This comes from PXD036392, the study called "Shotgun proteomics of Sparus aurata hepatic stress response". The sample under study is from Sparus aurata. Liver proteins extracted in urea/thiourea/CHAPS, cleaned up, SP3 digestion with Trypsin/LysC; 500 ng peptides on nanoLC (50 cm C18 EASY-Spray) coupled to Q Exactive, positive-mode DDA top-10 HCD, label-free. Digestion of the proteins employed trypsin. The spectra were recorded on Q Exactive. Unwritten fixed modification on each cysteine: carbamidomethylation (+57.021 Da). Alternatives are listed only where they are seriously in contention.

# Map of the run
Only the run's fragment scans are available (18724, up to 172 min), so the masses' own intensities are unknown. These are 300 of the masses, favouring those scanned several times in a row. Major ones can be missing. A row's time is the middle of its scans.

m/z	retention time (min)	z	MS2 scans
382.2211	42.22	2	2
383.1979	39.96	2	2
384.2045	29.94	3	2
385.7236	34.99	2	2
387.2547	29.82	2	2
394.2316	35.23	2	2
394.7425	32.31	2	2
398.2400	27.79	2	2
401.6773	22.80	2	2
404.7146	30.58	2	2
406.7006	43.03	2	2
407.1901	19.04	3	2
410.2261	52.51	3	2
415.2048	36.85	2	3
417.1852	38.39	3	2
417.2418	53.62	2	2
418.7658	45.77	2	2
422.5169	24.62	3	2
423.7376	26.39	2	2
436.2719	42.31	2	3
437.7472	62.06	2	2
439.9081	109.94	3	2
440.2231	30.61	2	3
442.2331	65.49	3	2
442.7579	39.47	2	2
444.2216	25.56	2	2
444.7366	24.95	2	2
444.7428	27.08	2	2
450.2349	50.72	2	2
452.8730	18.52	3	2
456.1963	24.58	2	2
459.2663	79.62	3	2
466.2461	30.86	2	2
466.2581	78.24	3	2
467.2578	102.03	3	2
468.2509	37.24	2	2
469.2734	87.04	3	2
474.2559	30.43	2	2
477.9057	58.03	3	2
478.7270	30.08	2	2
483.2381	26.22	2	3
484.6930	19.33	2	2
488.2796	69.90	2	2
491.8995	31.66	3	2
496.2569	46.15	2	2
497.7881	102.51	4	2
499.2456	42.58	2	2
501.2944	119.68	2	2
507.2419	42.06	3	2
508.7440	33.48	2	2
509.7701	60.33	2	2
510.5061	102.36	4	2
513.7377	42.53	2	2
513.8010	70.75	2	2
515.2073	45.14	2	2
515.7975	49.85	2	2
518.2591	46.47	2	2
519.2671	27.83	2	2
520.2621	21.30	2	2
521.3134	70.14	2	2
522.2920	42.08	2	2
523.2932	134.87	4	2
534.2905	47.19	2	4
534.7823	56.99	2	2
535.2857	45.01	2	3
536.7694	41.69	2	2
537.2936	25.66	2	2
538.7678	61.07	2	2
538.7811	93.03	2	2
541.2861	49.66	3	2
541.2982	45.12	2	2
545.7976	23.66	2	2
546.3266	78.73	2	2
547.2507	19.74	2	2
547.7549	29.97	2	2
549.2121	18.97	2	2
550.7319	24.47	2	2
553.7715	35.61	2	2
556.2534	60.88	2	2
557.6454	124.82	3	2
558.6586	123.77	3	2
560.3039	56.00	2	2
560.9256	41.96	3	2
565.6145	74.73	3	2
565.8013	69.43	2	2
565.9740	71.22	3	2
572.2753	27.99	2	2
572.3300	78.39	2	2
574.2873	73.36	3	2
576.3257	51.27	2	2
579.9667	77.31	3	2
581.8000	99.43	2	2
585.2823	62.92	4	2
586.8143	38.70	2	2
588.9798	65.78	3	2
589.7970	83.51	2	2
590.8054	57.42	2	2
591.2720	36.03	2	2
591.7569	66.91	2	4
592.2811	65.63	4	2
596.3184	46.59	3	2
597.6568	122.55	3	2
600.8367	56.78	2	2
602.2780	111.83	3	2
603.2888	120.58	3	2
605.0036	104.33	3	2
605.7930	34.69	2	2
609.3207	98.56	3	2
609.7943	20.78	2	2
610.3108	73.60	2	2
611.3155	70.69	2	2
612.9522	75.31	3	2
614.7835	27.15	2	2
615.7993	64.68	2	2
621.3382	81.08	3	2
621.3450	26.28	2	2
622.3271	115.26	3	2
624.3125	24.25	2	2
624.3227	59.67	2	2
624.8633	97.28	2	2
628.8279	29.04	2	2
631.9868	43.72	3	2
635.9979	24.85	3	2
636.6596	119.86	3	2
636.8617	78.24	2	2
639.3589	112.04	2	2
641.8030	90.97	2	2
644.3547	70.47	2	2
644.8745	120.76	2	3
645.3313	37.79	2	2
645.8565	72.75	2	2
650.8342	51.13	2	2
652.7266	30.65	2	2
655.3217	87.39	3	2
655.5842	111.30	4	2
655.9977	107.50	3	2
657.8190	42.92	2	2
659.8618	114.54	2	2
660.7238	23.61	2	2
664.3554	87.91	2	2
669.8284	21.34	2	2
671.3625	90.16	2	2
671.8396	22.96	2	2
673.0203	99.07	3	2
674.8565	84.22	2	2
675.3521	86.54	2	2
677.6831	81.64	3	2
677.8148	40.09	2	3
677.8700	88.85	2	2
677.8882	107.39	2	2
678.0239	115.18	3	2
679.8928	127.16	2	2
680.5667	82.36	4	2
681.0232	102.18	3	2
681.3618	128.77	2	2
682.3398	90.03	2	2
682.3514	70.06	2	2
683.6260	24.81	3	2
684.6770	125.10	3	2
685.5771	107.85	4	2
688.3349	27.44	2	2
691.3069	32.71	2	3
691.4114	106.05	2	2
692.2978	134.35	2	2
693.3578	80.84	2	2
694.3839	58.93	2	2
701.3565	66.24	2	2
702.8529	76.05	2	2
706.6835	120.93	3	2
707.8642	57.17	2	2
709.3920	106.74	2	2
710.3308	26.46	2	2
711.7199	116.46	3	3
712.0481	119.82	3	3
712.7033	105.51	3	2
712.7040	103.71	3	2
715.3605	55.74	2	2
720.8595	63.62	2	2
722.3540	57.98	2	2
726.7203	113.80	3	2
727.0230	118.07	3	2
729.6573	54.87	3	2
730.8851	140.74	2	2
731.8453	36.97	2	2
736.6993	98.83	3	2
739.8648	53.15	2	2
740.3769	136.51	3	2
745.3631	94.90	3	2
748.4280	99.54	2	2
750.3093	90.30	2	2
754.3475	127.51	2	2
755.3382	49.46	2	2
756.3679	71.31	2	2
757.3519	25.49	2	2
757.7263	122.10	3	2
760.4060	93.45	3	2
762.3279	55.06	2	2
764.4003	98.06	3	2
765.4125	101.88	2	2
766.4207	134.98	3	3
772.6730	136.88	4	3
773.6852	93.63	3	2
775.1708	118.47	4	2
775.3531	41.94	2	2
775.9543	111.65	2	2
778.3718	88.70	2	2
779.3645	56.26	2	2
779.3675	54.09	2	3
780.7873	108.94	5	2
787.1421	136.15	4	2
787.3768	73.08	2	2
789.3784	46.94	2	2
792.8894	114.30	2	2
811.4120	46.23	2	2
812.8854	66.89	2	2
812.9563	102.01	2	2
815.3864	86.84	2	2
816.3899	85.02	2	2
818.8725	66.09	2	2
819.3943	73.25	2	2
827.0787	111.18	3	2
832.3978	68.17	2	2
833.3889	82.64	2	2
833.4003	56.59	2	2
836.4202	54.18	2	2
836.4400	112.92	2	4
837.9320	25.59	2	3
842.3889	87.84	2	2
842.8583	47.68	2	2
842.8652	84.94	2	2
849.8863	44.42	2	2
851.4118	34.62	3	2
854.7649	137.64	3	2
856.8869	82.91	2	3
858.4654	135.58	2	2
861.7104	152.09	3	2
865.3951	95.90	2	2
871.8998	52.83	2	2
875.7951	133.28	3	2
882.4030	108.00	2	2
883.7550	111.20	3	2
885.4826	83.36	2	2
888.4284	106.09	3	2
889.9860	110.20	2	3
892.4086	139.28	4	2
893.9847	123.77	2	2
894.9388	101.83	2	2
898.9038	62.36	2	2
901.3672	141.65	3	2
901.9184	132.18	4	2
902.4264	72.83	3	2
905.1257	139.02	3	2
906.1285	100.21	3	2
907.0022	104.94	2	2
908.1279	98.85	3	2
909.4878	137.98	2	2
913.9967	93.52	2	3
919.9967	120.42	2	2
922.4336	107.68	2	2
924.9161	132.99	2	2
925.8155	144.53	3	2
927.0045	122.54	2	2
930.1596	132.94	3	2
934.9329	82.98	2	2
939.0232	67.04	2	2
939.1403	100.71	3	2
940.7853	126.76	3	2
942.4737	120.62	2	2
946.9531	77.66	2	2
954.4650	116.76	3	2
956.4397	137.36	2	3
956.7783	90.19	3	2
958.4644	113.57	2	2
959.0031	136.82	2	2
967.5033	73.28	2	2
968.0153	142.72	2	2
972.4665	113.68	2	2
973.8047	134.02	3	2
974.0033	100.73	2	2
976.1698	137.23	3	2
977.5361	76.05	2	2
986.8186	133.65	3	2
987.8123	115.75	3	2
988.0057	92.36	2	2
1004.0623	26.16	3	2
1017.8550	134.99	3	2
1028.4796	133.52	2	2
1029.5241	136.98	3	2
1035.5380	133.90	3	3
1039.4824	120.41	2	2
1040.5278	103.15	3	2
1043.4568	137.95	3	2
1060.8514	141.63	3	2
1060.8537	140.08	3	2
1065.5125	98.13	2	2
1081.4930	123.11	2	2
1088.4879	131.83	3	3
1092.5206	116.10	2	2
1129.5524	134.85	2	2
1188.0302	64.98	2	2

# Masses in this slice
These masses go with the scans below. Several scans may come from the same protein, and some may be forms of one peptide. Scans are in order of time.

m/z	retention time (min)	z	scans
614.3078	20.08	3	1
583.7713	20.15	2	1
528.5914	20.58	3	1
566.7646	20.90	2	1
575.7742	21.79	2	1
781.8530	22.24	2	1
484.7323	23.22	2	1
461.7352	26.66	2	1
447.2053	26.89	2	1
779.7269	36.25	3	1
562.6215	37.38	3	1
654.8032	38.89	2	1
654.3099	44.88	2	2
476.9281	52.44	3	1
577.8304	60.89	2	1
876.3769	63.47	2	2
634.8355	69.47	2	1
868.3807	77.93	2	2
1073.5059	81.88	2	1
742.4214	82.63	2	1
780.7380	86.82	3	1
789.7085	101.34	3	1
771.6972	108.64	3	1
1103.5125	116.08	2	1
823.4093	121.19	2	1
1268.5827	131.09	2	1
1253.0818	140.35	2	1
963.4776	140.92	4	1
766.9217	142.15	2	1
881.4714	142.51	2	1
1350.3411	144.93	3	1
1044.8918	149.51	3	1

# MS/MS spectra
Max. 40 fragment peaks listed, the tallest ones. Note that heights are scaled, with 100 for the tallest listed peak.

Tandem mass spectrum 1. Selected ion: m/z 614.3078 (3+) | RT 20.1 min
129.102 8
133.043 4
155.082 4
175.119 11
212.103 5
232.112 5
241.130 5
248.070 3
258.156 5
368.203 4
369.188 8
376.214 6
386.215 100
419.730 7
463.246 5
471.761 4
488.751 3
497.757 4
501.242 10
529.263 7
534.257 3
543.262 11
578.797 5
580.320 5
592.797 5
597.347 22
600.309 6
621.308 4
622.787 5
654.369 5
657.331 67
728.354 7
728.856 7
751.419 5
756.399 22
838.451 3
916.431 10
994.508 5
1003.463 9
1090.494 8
Shortlist: {"TRKPNPGSSCVGVDPNR": "99%"}
Protein: Carboxypeptidase A1 (CPA1, A0A671V097)
Assignments: {"y1+": 175.12, "y3+": 386.22, "y4+": 501.24, "y5+": 600.31, "y6+": 657.33, "y7+": 756.40, "y8+": 916.43, "y9+": 1003.46, "y10+": 1090.49, "y12++": 622.79, "b2+": 258.16, "b5+": 597.35, "b7+": 751.42, "b7++": 376.21, "b8+": 838.45, "b8++": 419.73, "b9++": 463.25, "b10++": 543.26, "b11++": 592.80, "b12++": 621.31, "b14++": 728.35, "y3-H2O+": 368.20, "y3-NH3+": 369.19, "b2-NH3+": 241.13, "b5-NH3+": 580.32, "b10-H2O++": 534.26, "internal-PG": 155.08, "internal-PN": 212.10, "internal-SC": 248.07, "imm. C(cam)": 133.04, "b14++ iso1": 728.86}

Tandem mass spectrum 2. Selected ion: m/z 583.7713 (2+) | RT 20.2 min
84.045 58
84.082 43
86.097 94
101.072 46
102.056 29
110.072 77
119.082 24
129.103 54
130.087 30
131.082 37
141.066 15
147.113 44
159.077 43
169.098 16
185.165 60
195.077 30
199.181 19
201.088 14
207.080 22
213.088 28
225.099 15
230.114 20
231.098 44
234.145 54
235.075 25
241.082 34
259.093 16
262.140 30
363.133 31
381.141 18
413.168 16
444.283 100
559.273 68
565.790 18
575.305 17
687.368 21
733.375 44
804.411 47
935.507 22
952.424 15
Shortlist: {"M(+15.99)SQASSDPISK": "99%"}
Protein: long-chain-fatty-acid--CoA ligase (LOC115587047, A0A671VXI1)
Assignments: {"y1+": 147.11, "y2+": 234.15, "y4+": 444.28, "y7+": 733.38, "y8+": 804.41, "b2+": 235.08, "b3+": 363.13, "y1-H2O+": 129.10, "y1-NH3+": 130.09, "a2+": 207.08, "imm. Q-NH3": 84.05, "imm. K-NH3": 84.08, "imm. L/I": 86.10, "imm. Q": 101.07}

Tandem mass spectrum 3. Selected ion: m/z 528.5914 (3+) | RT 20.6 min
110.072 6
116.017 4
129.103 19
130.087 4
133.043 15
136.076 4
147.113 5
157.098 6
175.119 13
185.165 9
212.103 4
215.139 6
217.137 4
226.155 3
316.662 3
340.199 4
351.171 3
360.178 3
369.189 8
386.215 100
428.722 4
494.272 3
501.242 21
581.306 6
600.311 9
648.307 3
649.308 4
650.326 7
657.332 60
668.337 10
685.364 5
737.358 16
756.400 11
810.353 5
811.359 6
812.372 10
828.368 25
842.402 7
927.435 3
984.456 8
Against scan 1, this peptide measures about 257.15 Da lighter. Recurring here: scan 1's y1+, y3+, y4+, y5+, y6+ and y7+. Moved by the same mass: that scan's b5+ to 340.20 (b3+ here), b7+ to 494.27 (b5+ here), b8+ to 581.31 (b6+ here).
Shortlist: {"KPNPGSSCVGVDPNR": "99%"}
Protein: Carboxypeptidase A1 (CPA1, A0A671V097)
Assignments: {"y1+": 175.12, "y3+": 386.22, "y4+": 501.24, "y5+": 600.31, "y6+": 657.33, "y7+": 756.40, "b2+": 226.16, "b3+": 340.20, "b5+": 494.27, "b6+": 581.31, "b7+": 668.34, "b8+": 828.37, "b9+": 927.44, "b10+": 984.46, "b13++": 648.31, "y3-NH3+": 369.19, "b7-H2O+": 650.33, "b8-H2O+": 810.35, "internal-VG-CO": 129.10, "internal-VG": 157.10, "internal-PN": 212.10, "imm. C(cam)": 133.04}

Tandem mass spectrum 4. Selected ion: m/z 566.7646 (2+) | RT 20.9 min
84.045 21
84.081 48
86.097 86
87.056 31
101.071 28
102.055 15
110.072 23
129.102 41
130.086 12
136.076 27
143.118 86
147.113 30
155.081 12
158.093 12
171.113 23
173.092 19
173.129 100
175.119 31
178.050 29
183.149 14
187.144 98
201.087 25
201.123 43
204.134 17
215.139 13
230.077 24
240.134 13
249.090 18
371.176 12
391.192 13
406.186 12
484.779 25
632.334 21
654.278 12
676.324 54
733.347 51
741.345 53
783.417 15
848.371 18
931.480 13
Shortlist: {"GLNDGPSTTDR": "99%"}
Protein: Methionine--tRNA ligase, cytoplasmic (MARS1, A0A671Y775)
Assignments: {"y1+": 175.12, "y3+": 391.19, "y6+": 676.32, "y7+": 733.35, "y8+": 848.37, "b2+": 171.11, "y1-NH3+": 158.09, "a2+": 143.12, "imm. L/I": 86.10, "imm. N": 87.06}

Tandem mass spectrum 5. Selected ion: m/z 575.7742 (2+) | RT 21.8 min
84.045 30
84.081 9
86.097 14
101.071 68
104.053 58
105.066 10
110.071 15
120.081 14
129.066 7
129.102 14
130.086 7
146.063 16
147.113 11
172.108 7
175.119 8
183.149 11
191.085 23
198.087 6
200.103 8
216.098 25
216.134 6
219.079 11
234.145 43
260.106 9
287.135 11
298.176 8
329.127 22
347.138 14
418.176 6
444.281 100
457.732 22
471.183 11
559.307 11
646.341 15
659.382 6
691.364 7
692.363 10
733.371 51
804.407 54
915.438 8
Relative to scan 2, the neutral mass is about 15.99 Da lighter. Shared peaks include scan 2's y1+, y2+, y4+, y7+ and y8+. Moved by the same mass: that scan's b2+ to 219.08, b3+ to 347.14.
Shortlist: {"MSQASSDPISK": "99%"}
Protein: long-chain-fatty-acid--CoA ligase (LOC115587047, A0A671VXI1)
Assignments: {"y1+": 147.11, "y2+": 234.15, "y4+": 444.28, "y5+": 559.31, "y6+": 646.34, "y7+": 733.37, "y8+": 804.41, "b2+": 219.08, "b3+": 347.14, "b4+": 418.18, "y1-H2O+": 129.10, "y1-NH3+": 130.09, "y2-H2O+": 216.13, "y9-NH3+": 915.44, "y9-H2O++": 457.73, "b3-H2O+": 329.13, "a2+": 191.09, "internal-QA-CO": 172.11, "internal-SQ-H2O": 198.09, "internal-QA": 200.10, "internal-SQ": 216.10, "internal-SQA": 287.14, "internal-PIS": 298.18, "imm. Q-NH3": 84.05, "imm. K-NH3": 84.08, "imm. L/I": 86.10, "imm. Q": 101.07, "imm. M": 104.05}

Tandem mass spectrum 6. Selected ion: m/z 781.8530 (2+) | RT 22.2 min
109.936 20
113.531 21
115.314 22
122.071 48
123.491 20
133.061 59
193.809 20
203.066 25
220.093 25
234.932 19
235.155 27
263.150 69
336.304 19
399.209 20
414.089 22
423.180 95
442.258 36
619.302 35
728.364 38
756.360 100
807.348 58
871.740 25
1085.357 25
Shortlist: {"SSEVCPFCGKTYK": "60%"}
Protein: Uncharacterized protein (si:dkey-21c1.4, A0A671XAN3), if the peptide is right
Assignments: {"y6+": 756.36, "b7+": 807.35}

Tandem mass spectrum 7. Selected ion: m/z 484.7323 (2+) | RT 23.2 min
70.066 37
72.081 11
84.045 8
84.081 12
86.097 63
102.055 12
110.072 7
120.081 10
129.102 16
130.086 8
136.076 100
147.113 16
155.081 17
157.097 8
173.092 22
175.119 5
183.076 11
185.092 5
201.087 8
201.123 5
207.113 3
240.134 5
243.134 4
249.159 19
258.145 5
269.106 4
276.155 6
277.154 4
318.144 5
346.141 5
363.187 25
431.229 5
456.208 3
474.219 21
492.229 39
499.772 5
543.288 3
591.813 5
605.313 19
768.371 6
Shortlist: {"EAYIESEK": "99%"}
Protein: Dolichyl-diphosphooligosaccharide--protein glycosyltransferase subunit 1 (RPN1, A0A671VF76)
Assignments: {"y1+": 147.11, "y2+": 276.16, "y3+": 363.19, "y4+": 492.23, "y5+": 605.31, "y6+": 768.37, "b2+": 201.09, "y1-H2O+": 129.10, "y1-NH3+": 130.09, "y2-H2O+": 258.15, "y4-H2O+": 474.22, "b2-H2O+": 183.08, "b3-H2O+": 346.14, "a1+": 102.06, "a2+": 173.09, "internal-IE": 243.13, "internal-YI-CO": 249.16, "internal-YI": 277.15, "imm. E-H2O": 84.05, "imm. K-NH3": 84.08, "imm. L/I": 86.10, "imm. Y": 136.08}

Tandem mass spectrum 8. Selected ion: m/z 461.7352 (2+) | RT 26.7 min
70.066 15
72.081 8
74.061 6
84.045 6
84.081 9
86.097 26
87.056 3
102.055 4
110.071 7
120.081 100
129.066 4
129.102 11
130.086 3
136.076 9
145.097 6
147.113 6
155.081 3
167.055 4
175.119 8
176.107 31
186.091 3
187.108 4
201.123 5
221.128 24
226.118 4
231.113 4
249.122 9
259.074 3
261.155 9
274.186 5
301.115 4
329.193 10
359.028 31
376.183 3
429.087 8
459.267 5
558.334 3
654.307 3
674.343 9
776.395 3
Shortlist: {"FTADNLNK": "90%"}
Protein: Serine--tRNA ligase, cytoplasmic (SARS1, A0A671UBC4)
Assignments: {"y1+": 147.11, "y2+": 261.16, "y6+": 674.34, "b2+": 249.12, "y1-H2O+": 129.10, "y1-NH3+": 130.09, "b2-H2O+": 231.11, "a2+": 221.13, "internal-ADN": 301.12, "imm. T": 74.06, "imm. K-NH3": 84.08, "imm. L/I": 86.10, "imm. N": 87.06, "imm. F": 120.08}

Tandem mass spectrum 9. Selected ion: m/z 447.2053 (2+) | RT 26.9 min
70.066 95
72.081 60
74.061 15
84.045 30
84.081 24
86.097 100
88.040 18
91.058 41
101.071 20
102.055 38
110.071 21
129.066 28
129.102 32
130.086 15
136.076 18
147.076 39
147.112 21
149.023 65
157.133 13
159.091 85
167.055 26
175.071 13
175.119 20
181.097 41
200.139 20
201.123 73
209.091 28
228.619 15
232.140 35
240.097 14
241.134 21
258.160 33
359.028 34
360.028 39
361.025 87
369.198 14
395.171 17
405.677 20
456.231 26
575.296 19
Shortlist: no peptide assigned

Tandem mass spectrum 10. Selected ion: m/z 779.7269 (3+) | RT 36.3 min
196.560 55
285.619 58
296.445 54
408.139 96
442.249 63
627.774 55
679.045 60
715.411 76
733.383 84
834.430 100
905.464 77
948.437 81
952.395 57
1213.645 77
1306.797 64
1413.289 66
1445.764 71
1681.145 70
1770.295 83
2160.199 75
Shortlist: no peptide assigned

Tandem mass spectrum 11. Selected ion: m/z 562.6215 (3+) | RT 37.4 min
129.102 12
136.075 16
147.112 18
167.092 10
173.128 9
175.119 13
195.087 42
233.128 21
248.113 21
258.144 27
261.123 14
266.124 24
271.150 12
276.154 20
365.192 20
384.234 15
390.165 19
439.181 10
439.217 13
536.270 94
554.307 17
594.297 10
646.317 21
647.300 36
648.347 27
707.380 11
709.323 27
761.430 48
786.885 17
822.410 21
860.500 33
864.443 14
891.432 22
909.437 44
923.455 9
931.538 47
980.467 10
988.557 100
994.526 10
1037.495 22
Shortlist: {"INRPPEDSIQPYEK": "99%"}
Protein: a variant or close relative of UTP--glucose-1-phosphate uridylyltransferase (UGP2, A0A671WT44)
Assignments: {"y1+": 147.11, "y2+": 276.15, "y3+": 439.22, "y4+": 536.27, "y7+": 864.44, "y13++": 786.89, "b3+": 384.23, "b6+": 707.38, "b7+": 822.41, "b8+": 909.44, "y1-H2O+": 129.10, "y2-H2O+": 258.14, "y5-H2O+": 646.32, "y5-NH3+": 647.30, "b8-H2O+": 891.43, "internal-PYE": 390.17, "internal-PPED": 439.18, "imm. Y": 136.08}
Likely interfering peptide: HGAVIMTGIAR [z=2] - y1+ 175.12, b2+ 195.09, b3+ 266.12, b4+ 365.19, y6+ 648.35, y7+ 761.43, y8+ 860.50, y9+ 931.54, y10+ 988.56

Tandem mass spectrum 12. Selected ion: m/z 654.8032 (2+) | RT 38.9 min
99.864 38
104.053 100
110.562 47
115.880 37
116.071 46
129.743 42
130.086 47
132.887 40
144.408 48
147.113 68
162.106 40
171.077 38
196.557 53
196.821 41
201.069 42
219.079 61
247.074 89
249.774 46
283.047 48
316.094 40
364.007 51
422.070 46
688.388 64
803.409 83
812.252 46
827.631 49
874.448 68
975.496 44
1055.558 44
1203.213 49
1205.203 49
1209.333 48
Shortlist: {"MDSTAN(+0.98)EIEAVK": "98%"}
Protein: Protein disulfide-isomerase (P4HB, A0A671TLY7)
Assignments: {"y1+": 147.11, "y6+": 688.39, "y7+": 803.41, "y8+": 874.45, "y9+": 975.50, "b2+": 247.07, "y1-NH3+": 130.09, "b3-H2O+": 316.09, "a2+": 219.08, "imm. M": 104.05}

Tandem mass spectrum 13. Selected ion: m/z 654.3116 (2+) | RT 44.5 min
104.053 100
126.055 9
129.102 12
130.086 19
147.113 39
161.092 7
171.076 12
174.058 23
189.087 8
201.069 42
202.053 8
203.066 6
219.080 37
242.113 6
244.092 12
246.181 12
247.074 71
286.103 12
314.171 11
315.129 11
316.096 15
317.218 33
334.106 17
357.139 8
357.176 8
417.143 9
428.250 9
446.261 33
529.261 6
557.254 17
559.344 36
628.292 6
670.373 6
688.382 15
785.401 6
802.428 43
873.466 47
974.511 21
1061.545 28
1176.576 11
Relative to scan 12, the neutral mass is about 0.98 Da lighter. Recurring here: that scan's b2+, y1+ and y6+. Moved by the same mass: scan 12's y7+ to 802.43, y8+ to 873.47, y9+ to 974.51.
Shortlist: {"MDSTANEIEAVK": "99%"}
Protein: Protein disulfide-isomerase (P4HB, A0A671TLY7)
Assignments: {"y1+": 147.11, "y2+": 246.18, "y3+": 317.22, "y4+": 446.26, "y5+": 559.34, "y6+": 688.38, "y7+": 802.43, "y8+": 873.47, "y9+": 974.51, "y10+": 1061.55, "y11+": 1176.58, "b2+": 247.07, "b3+": 334.11, "y1-H2O+": 129.10, "y1-NH3+": 130.09, "y4-H2O+": 428.25, "y6-H2O+": 670.37, "y7-NH3+": 785.40, "b3-H2O+": 316.10, "b4-H2O+": 417.14, "a2+": 219.08, "internal-ST-CO": 161.09, "internal-ST-H2O": 171.08, "internal-ST": 189.09, "internal-DS": 203.07, "internal-NE": 244.09, "internal-IEA": 314.17, "internal-ANE": 315.13, "internal-NEI": 357.18, "imm. M": 104.05}

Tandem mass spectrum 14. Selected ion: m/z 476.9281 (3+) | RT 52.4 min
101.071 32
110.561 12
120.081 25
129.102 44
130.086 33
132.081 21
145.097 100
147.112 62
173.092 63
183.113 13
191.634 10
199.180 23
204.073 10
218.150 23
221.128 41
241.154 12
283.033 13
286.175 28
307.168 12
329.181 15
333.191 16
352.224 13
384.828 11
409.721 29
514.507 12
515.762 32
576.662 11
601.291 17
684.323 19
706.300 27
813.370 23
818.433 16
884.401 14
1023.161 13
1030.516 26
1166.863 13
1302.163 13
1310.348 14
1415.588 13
Shortlist: {"TALLPDSRLDEAK": "99%"}
Protein: Sidoreflexin (SFXN2, A0A671XAI1)
Assignments: {"y1+": 147.11, "y2+": 218.15, "y7+": 818.43, "y7++": 409.72, "y9+": 1030.52, "y9++": 515.76, "b2+": 173.09, "b3+": 286.18, "y1-H2O+": 129.10, "y1-NH3+": 130.09, "y3-H2O+": 329.18, "a2+": 145.10}

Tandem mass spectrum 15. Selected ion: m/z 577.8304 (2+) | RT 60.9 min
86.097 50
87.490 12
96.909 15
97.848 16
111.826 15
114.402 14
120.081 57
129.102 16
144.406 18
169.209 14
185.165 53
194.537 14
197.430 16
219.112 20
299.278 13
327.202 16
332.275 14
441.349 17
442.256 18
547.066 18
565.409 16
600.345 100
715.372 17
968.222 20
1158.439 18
Shortlist: {"VINIDPATGVR": "90%"}
Protein: Regucalcin (RGN, A0A671YSJ5)
Assignments: {"y6+": 600.35, "y7+": 715.37, "b3+": 327.20, "a2+": 185.17, "imm. L/I": 86.10}

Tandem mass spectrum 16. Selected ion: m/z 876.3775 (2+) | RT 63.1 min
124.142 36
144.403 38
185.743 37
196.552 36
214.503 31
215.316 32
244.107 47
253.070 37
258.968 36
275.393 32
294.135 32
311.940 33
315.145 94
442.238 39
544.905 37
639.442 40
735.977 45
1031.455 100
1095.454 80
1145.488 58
Shortlist: {"GWAVENPSAM(+15.99)ACAESR": "60%"}
Protein: Alcohol dehydrogenase 1 (LOC115566466, A0A671WN04), if the peptide is right
Assignments: {"y10+": 1095.45, "b2+": 244.11, "b3+": 315.15, "y10-CH4SO+": 1031.46}

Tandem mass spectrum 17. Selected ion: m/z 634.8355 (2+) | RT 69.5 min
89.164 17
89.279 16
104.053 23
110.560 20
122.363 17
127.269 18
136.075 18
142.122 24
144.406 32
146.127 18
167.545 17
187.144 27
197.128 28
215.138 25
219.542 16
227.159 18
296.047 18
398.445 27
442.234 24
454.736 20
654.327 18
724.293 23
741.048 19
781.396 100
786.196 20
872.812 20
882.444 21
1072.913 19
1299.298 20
Shortlist: {"ITATTPFAGYAR": "90%"}
Protein: long-chain-fatty-acid--CoA ligase (LOC115587047, A0A671VXI1)
Assignments: {"y7+": 781.40, "y8+": 882.44, "b2+": 215.14, "b2-H2O+": 197.13, "a2+": 187.14, "imm. Y": 136.08}

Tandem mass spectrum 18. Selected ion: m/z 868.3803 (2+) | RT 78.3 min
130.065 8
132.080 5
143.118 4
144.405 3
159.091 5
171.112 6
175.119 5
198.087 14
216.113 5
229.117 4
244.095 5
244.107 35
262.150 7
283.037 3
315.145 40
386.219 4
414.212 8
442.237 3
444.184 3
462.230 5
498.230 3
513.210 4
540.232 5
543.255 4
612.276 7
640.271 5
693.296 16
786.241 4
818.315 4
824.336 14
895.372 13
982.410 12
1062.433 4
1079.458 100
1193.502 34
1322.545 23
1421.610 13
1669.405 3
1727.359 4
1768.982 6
Shortlist: {"GWAVENPSAMACAESR": "99%"}
Protein: Alcohol dehydrogenase 1 (LOC115566466, A0A671WN04)
Assignments: {"y1+": 175.12, "y2+": 262.15, "y4+": 462.23, "y6+": 693.30, "y7+": 824.34, "y8+": 895.37, "y9+": 982.41, "y10+": 1079.46, "y10++": 540.23, "y11+": 1193.50, "y12+": 1322.55, "y13+": 1421.61, "b2+": 244.11, "b3+": 315.15, "b4+": 414.21, "b5+": 543.26, "y10-NH3+": 1062.43, "b6-NH3+": 640.27, "a2+": 216.11, "a4+": 386.22, "internal-AV-CO": 143.12, "internal-AV": 171.11, "internal-VE": 229.12, "internal-EN": 244.10, "imm. W": 159.09}

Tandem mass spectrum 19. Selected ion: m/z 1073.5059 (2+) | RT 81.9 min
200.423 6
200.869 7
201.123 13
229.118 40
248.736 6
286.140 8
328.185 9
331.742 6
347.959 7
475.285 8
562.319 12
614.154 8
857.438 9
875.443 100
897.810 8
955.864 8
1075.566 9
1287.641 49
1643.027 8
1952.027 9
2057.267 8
Shortlist: {"DLVEGSEEPDSIPTDSIQSK": "90%"}
Protein: Mono-ADP ribosylhydrolase 2 (macrod2, A0A671YPJ0)
Assignments: {"y4+": 475.29, "y5+": 562.32, "y8+": 875.44, "y10+": 1075.57, "y12+": 1287.64, "b2+": 229.12, "b3+": 328.19, "y8-H2O+": 857.44, "a2+": 201.12, "internal-VEG": 286.14}

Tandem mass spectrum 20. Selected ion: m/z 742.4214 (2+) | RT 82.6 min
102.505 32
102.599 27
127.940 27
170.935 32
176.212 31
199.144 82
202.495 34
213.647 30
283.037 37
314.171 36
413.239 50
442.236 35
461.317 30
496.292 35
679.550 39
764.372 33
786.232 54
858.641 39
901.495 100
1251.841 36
Shortlist: {"VVVDVAPPSVSSSKL": "60%"}
Protein: 15-oxoprostaglandin 13-reductase (PTGR3, A0A671WLQ8), if the peptide is right
Assignments: {"y9+": 901.50, "b2+": 199.14, "b4+": 413.24, "internal-VVD": 314.17}

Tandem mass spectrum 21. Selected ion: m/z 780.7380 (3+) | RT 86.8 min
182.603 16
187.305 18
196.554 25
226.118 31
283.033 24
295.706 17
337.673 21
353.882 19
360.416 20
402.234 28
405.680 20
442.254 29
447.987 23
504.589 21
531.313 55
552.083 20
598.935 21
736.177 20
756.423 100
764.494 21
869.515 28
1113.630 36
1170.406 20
Shortlist: {"GSVNKPQCEINPFLPQPSSLK": "60%"}
Protein: TAP binding protein (tapasin), tandem duplicate 1 (tapbp.1, A0A671TGC6), if the peptide is right
Assignments: {"y5+": 531.31, "y7+": 756.42, "y8+": 869.52, "y10+": 1113.63, "b3-H2O+": 226.12}

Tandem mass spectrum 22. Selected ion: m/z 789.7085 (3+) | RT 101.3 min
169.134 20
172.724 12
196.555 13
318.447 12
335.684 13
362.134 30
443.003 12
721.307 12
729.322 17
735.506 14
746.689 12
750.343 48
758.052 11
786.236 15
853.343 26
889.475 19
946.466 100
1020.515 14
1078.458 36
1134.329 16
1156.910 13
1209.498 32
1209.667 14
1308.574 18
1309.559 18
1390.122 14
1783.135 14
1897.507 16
Shortlist: {"EWVDAHDPGAMVIPVSGCVEAK": "90%"}
Protein: Obg-like ATPase 1 (LOC115597645, A0A671YQK5)
Assignments: {"y7+": 750.34, "y9+": 946.47, "y21+++": 746.69, "b7+": 853.34, "b10+": 1078.46, "b11+": 1209.50, "b12+": 1308.57}

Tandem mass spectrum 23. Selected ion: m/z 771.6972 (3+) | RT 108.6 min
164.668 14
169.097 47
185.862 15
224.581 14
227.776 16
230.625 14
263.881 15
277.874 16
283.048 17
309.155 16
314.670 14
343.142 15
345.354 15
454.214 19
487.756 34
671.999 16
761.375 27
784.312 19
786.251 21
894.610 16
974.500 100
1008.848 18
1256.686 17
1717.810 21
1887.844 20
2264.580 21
Shortlist: {"MNPVFDEPPNPTNVEDTLQR": "60%"}
Protein: Tropomodulin 2 (TMOD3, A0A671XXZ7), if the peptide is right
Assignments: {"y6+": 761.38, "y8+": 974.50, "y8++": 487.76, "b3+": 343.14, "internal-PPN": 309.16}

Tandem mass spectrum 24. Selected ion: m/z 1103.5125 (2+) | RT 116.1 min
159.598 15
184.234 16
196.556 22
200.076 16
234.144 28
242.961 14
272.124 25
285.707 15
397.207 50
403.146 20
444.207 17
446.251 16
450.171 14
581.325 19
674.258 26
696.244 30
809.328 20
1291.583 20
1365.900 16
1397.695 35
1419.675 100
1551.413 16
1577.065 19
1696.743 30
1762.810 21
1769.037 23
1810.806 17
Shortlist: {"AAEATDDIPYAIAADDAIYSK + a sodium ion in place of a proton (+21.982 Da) (site open)": "40%"}
Protein: Protein disulfide-isomerase (P4HB, A0A671TLY7), if the peptide is right
Assignments: {"y2+": 234.14, "y3+": 397.21, "y5+": 581.33, "y13+": 1397.70, "y16+": 1762.81, "b3+": 272.12, "b5+": 444.21, "b7+": 696.24, "b8+": 809.33, "b17+": 1696.74}

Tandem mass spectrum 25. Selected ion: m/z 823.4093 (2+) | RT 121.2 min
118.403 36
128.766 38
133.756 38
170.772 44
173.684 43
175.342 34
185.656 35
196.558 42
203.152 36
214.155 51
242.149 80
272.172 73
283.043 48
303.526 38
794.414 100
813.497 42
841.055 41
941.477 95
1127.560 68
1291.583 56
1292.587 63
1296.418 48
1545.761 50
Shortlist: {"LQLDESTRQLDDGR": "45%"}
Protein: Kinesin-like protein KIFC3 (KIFC3, A0A671UKT5), if the peptide is right
Assignments: {"y11+": 1291.58, "b2+": 242.15, "a2+": 214.16, "y11+ iso1": 1292.59}

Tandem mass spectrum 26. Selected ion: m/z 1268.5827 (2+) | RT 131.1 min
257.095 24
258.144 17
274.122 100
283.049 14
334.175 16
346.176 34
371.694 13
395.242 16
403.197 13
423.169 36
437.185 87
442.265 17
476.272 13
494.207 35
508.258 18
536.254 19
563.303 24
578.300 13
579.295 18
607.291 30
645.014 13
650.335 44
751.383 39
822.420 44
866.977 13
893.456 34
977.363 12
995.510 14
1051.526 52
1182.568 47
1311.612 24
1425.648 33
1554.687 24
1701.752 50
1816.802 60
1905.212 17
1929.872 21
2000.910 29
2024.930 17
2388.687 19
Shortlist: {"LCYVALDFENEMGTAATSSSLEK": "99%"}
Protein: a variant or close relative of Actin gamma 1 (actb2, A0A671WC55)
Assignments: {"y4+": 476.27, "y5+": 563.30, "y6+": 650.34, "y7+": 751.38, "y8+": 822.42, "y9+": 893.46, "y11+": 1051.53, "y12+": 1182.57, "y13+": 1311.61, "y14+": 1425.65, "y15+": 1554.69, "y16+": 1701.75, "y17+": 1816.80, "y18+": 1929.87, "y19+": 2000.91, "b2+": 274.12, "b3+": 437.19, "b4+": 536.25, "b5+": 607.29, "y2-H2O+": 258.14, "a4+": 508.26, "a5+": 579.30, "internal-YVA": 334.18, "internal-CYV": 423.17, "internal-CYVA": 494.21}

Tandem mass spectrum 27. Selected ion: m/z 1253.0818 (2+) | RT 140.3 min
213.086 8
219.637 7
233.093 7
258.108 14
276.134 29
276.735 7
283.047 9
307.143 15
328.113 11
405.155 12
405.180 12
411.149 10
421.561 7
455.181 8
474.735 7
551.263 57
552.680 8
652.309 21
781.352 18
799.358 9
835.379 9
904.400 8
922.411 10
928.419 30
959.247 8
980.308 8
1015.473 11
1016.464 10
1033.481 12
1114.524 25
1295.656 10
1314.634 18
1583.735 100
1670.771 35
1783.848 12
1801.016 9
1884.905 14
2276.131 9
Shortlist: {"FQESETLSPGDSLSVFETPFCK": "99%"}
Protein: omega-amidase (NIT2, A0A671VY50)
Assignments: {"y2+": 307.14, "y4+": 551.26, "y5+": 652.31, "y6+": 781.35, "y7+": 928.42, "y9+": 1114.52, "y11+": 1314.63, "y14+": 1583.74, "y15+": 1670.77, "y16+": 1783.85, "y17+": 1884.91, "b2+": 276.13, "b3+": 405.18, "b7+": 835.38, "b8+": 922.41, "b8-H2O+": 904.40, "internal-QE": 258.11, "internal-PFC": 405.16}

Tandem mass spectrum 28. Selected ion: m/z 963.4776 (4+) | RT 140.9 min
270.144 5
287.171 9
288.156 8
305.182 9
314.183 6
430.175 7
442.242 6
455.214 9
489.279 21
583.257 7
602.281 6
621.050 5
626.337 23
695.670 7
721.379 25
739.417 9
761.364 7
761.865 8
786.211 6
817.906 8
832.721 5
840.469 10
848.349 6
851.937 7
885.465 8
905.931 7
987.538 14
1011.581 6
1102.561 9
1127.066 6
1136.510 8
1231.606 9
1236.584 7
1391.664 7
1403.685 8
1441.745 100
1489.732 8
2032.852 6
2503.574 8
Shortlist: {"SLSCPSTGISEEELGHIGNIAASVPLEDFTIHGGLSR": "90%"}
Protein: 2-oxoglutarate dehydrogenase complex component E1 (ogdh, A0A671YPJ8)
Assignments: {"y5+": 489.28, "y6+": 626.34, "y7+": 739.42, "y8+": 840.47, "y9+": 987.54, "y10+": 1102.56, "y11+": 1231.61, "y13+": 1441.75, "y13++": 721.38, "y17++": 885.47, "b3+": 288.16, "b3-H2O+": 270.14, "b4-H2O+": 430.18, "internal-PLED": 455.21, "internal-PLEDF": 602.28}

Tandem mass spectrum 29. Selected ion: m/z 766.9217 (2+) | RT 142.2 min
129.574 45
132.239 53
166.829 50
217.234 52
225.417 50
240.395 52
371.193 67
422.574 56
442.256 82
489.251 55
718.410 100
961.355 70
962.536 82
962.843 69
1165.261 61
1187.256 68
Shortlist: {"IEQLSPFPFDLVK": "80%"}
Protein: 2-oxoglutarate dehydrogenase complex component E1 (ogdh, A0A671YPJ8), if the peptide is right
Assignments: {"y6+": 718.41, "y8+": 962.54, "b3+": 371.19, "internal-PFPF": 489.25}

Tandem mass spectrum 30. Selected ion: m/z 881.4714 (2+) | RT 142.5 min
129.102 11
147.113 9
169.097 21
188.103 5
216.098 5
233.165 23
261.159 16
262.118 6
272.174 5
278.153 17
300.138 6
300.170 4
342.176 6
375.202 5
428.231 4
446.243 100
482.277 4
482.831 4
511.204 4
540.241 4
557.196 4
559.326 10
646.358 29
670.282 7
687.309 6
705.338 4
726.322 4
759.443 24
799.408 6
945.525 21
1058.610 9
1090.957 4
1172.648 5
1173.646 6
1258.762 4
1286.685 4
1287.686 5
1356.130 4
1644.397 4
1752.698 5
Shortlist: {"IFNTNNLWISLPAMK": "99%"}
Protein: UTP--glucose-1-phosphate uridylyltransferase (UGP2, A0A671WT44)
Assignments: {"y1+": 147.11, "y2+": 278.15, "y4+": 446.24, "y5+": 559.33, "y6+": 646.36, "y7+": 759.44, "y8+": 945.53, "y9+": 1058.61, "y10+": 1172.65, "y11+": 1286.69, "b2+": 261.16, "b3+": 375.20, "y1-H2O+": 129.10, "y4-H2O+": 428.23, "b6-NH3+": 687.31, "b7-H2O+": 799.41, "a2+": 233.17, "internal-PA": 169.10, "internal-NT-CO": 188.10, "internal-NT": 216.10, "internal-FN": 262.12, "internal-LW-CO": 272.17, "internal-PAM": 300.14, "internal-LW": 300.17, "internal-NNL": 342.18, "y10+ iso1": 1173.65, "y11+ iso1": 1287.69}

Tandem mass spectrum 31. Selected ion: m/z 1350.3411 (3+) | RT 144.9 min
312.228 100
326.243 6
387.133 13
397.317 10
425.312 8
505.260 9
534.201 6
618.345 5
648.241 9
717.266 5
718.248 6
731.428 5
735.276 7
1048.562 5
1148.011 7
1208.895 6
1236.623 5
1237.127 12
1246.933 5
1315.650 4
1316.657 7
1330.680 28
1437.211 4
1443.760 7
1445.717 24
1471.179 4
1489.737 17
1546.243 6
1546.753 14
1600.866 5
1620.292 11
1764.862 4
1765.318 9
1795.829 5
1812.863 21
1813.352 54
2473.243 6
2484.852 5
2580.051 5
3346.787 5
Shortlist: {"VVLLPECFNSPYGTGFFASYAERIPGESTQLLSEAAK": "90%"}
Protein: omega-amidase (NIT2, A0A671VY50)
Assignments: {"y5+": 505.26, "y6+": 618.35, "y7+": 731.43, "y13+": 1330.68, "y14+": 1443.76, "y23++": 1236.62, "y25++": 1315.65, "y27++": 1445.72, "y29++": 1546.24, "y33++": 1812.86, "b3+": 312.23, "b4+": 425.31, "b26++": 1437.21, "a4+": 397.32, "internal-VLL": 326.24, "internal-PEC": 387.13, "internal-PECF": 534.20, "internal-PECFN": 648.24, "internal-PECFNS": 735.28, "y23++ iso1": 1237.13, "y29++ iso1": 1546.75, "y33++ iso1": 1813.35}

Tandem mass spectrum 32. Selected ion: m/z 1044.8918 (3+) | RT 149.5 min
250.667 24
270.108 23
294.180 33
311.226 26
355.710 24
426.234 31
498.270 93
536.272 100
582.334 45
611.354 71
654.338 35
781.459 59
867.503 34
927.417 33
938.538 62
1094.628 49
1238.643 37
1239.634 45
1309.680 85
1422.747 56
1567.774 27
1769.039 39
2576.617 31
Shortlist: {"RTGPAVATLAGVSEAESLIADNEVAVIGFFK": "90%"}
Protein: Protein disulfide-isomerase (P4HB, A0A671TLY7)
Assignments: {"y2+": 294.18, "y4+": 498.27, "y5+": 611.35, "y7+": 781.46, "y11+": 1238.64, "y12+": 1309.68, "y13+": 1422.75, "b6+": 582.33, "b9+": 867.50, "b10+": 938.54, "b12+": 1094.63}

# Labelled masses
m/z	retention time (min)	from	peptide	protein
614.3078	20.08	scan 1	TRKPNPGSSCVGVDPNR	CPA1
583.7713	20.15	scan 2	M(+15.99)SQASSDPISK	long-chain-fatty-acid--CoA ligase (A0A671VXI1)
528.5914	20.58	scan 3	KPNPGSSCVGVDPNR	CPA1
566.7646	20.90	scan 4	GLNDGPSTTDR	MARS1
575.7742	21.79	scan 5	MSQASSDPISK	long-chain-fatty-acid--CoA ligase (A0A671VXI1)
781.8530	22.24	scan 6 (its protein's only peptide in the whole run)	SSEVCPFCGKTYK (uncertain)	si:dkey-21c1.4, if the peptide is right (rests on one peptide)
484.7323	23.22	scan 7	EAYIESEK	RPN1
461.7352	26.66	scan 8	FTADNLNK	SARS1
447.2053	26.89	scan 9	unknown	-
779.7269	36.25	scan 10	unknown	-
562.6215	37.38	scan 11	INRPPEDSIQPYEK	a variant or close relative of UGP2
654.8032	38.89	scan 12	MDSTAN(+0.98)EIEAVK	P4HB
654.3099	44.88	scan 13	MDSTANEIEAVK	P4HB
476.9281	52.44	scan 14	TALLPDSRLDEAK	SFXN2
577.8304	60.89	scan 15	VINIDPATGVR	RGN
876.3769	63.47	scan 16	GWAVENPSAM(+15.99)ACAESR (uncertain)	Alcohol dehydrogenase 1 (A0A671WN04), if the peptide is right
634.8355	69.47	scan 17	ITATTPFAGYAR	long-chain-fatty-acid--CoA ligase (A0A671VXI1)
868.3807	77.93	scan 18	GWAVENPSAMACAESR	Alcohol dehydrogenase 1 (A0A671WN04)
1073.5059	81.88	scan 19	DLVEGSEEPDSIPTDSIQSK	macrod2
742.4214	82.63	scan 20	VVVDVAPPSVSSSKL (uncertain)	PTGR3, if the peptide is right
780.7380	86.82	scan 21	GSVNKPQCEINPFLPQPSSLK (uncertain)	tapbp.1, if the peptide is right
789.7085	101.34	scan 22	EWVDAHDPGAMVIPVSGCVEAK	Obg-like ATPase 1 (A0A671YQK5)
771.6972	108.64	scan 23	MNPVFDEPPNPTNVEDTLQR (uncertain)	TMOD3, if the peptide is right
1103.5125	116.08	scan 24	AAEATDDIPYAIAADDAIYSK, carrying a sodium ion in place of a proton (+21.982 Da) at an undetermined site (only a guess)	P4HB, if the peptide is right
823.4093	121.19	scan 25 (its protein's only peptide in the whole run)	LQLDESTRQLDDGR (only a guess)	KIFC3, if the peptide is right (rests on one peptide)
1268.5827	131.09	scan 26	LCYVALDFENEMGTAATSSSLEK	a variant or close relative of actb2
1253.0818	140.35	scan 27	FQESETLSPGDSLSVFETPFCK	NIT2
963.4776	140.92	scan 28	SLSCPSTGISEEELGHIGNIAASVPLEDFTIHGGLSR	ogdh
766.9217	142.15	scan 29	IEQLSPFPFDLVK (uncertain)	ogdh, if the peptide is right
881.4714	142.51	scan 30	IFNTNNLWISLPAMK	UGP2
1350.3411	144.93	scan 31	VVLLPECFNSPYGTGFFASYAERIPGESTQLLSEAAK	NIT2
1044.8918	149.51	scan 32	RTGPAVATLAGVSEAESLIADNEVAVIGFFK	P4HB

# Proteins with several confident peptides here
- Scans 1 and 3: 2 peptides of Carboxypeptidase A1 (CPA1, A0A671V097). These scans cover residues 252-268 of its 432 residues.
- Scans 2, 5 and 17: 2 peptides of long-chain-fatty-acid--CoA ligase (LOC115587047, A0A671VXI1). These scans cover residues 191-201 and 423-434 of its 614 residues.
- Scans 11 and 30: 2 peptides of UTP--glucose-1-phosphate uridylyltransferase (UGP2, A0A671WT44) or of its close relatives.
- Scans 12, 13 and 32: 2 peptides of Protein disulfide-isomerase (P4HB, A0A671TLY7). These scans cover residues 130-160 and 423-434 of its 513 residues. Scan 24 may belong here too.
- Scans 27 and 31: 2 peptides of omega-amidase (NIT2, A0A671VY50). These scans cover residues 45-81 and 133-154 of its 286 residues.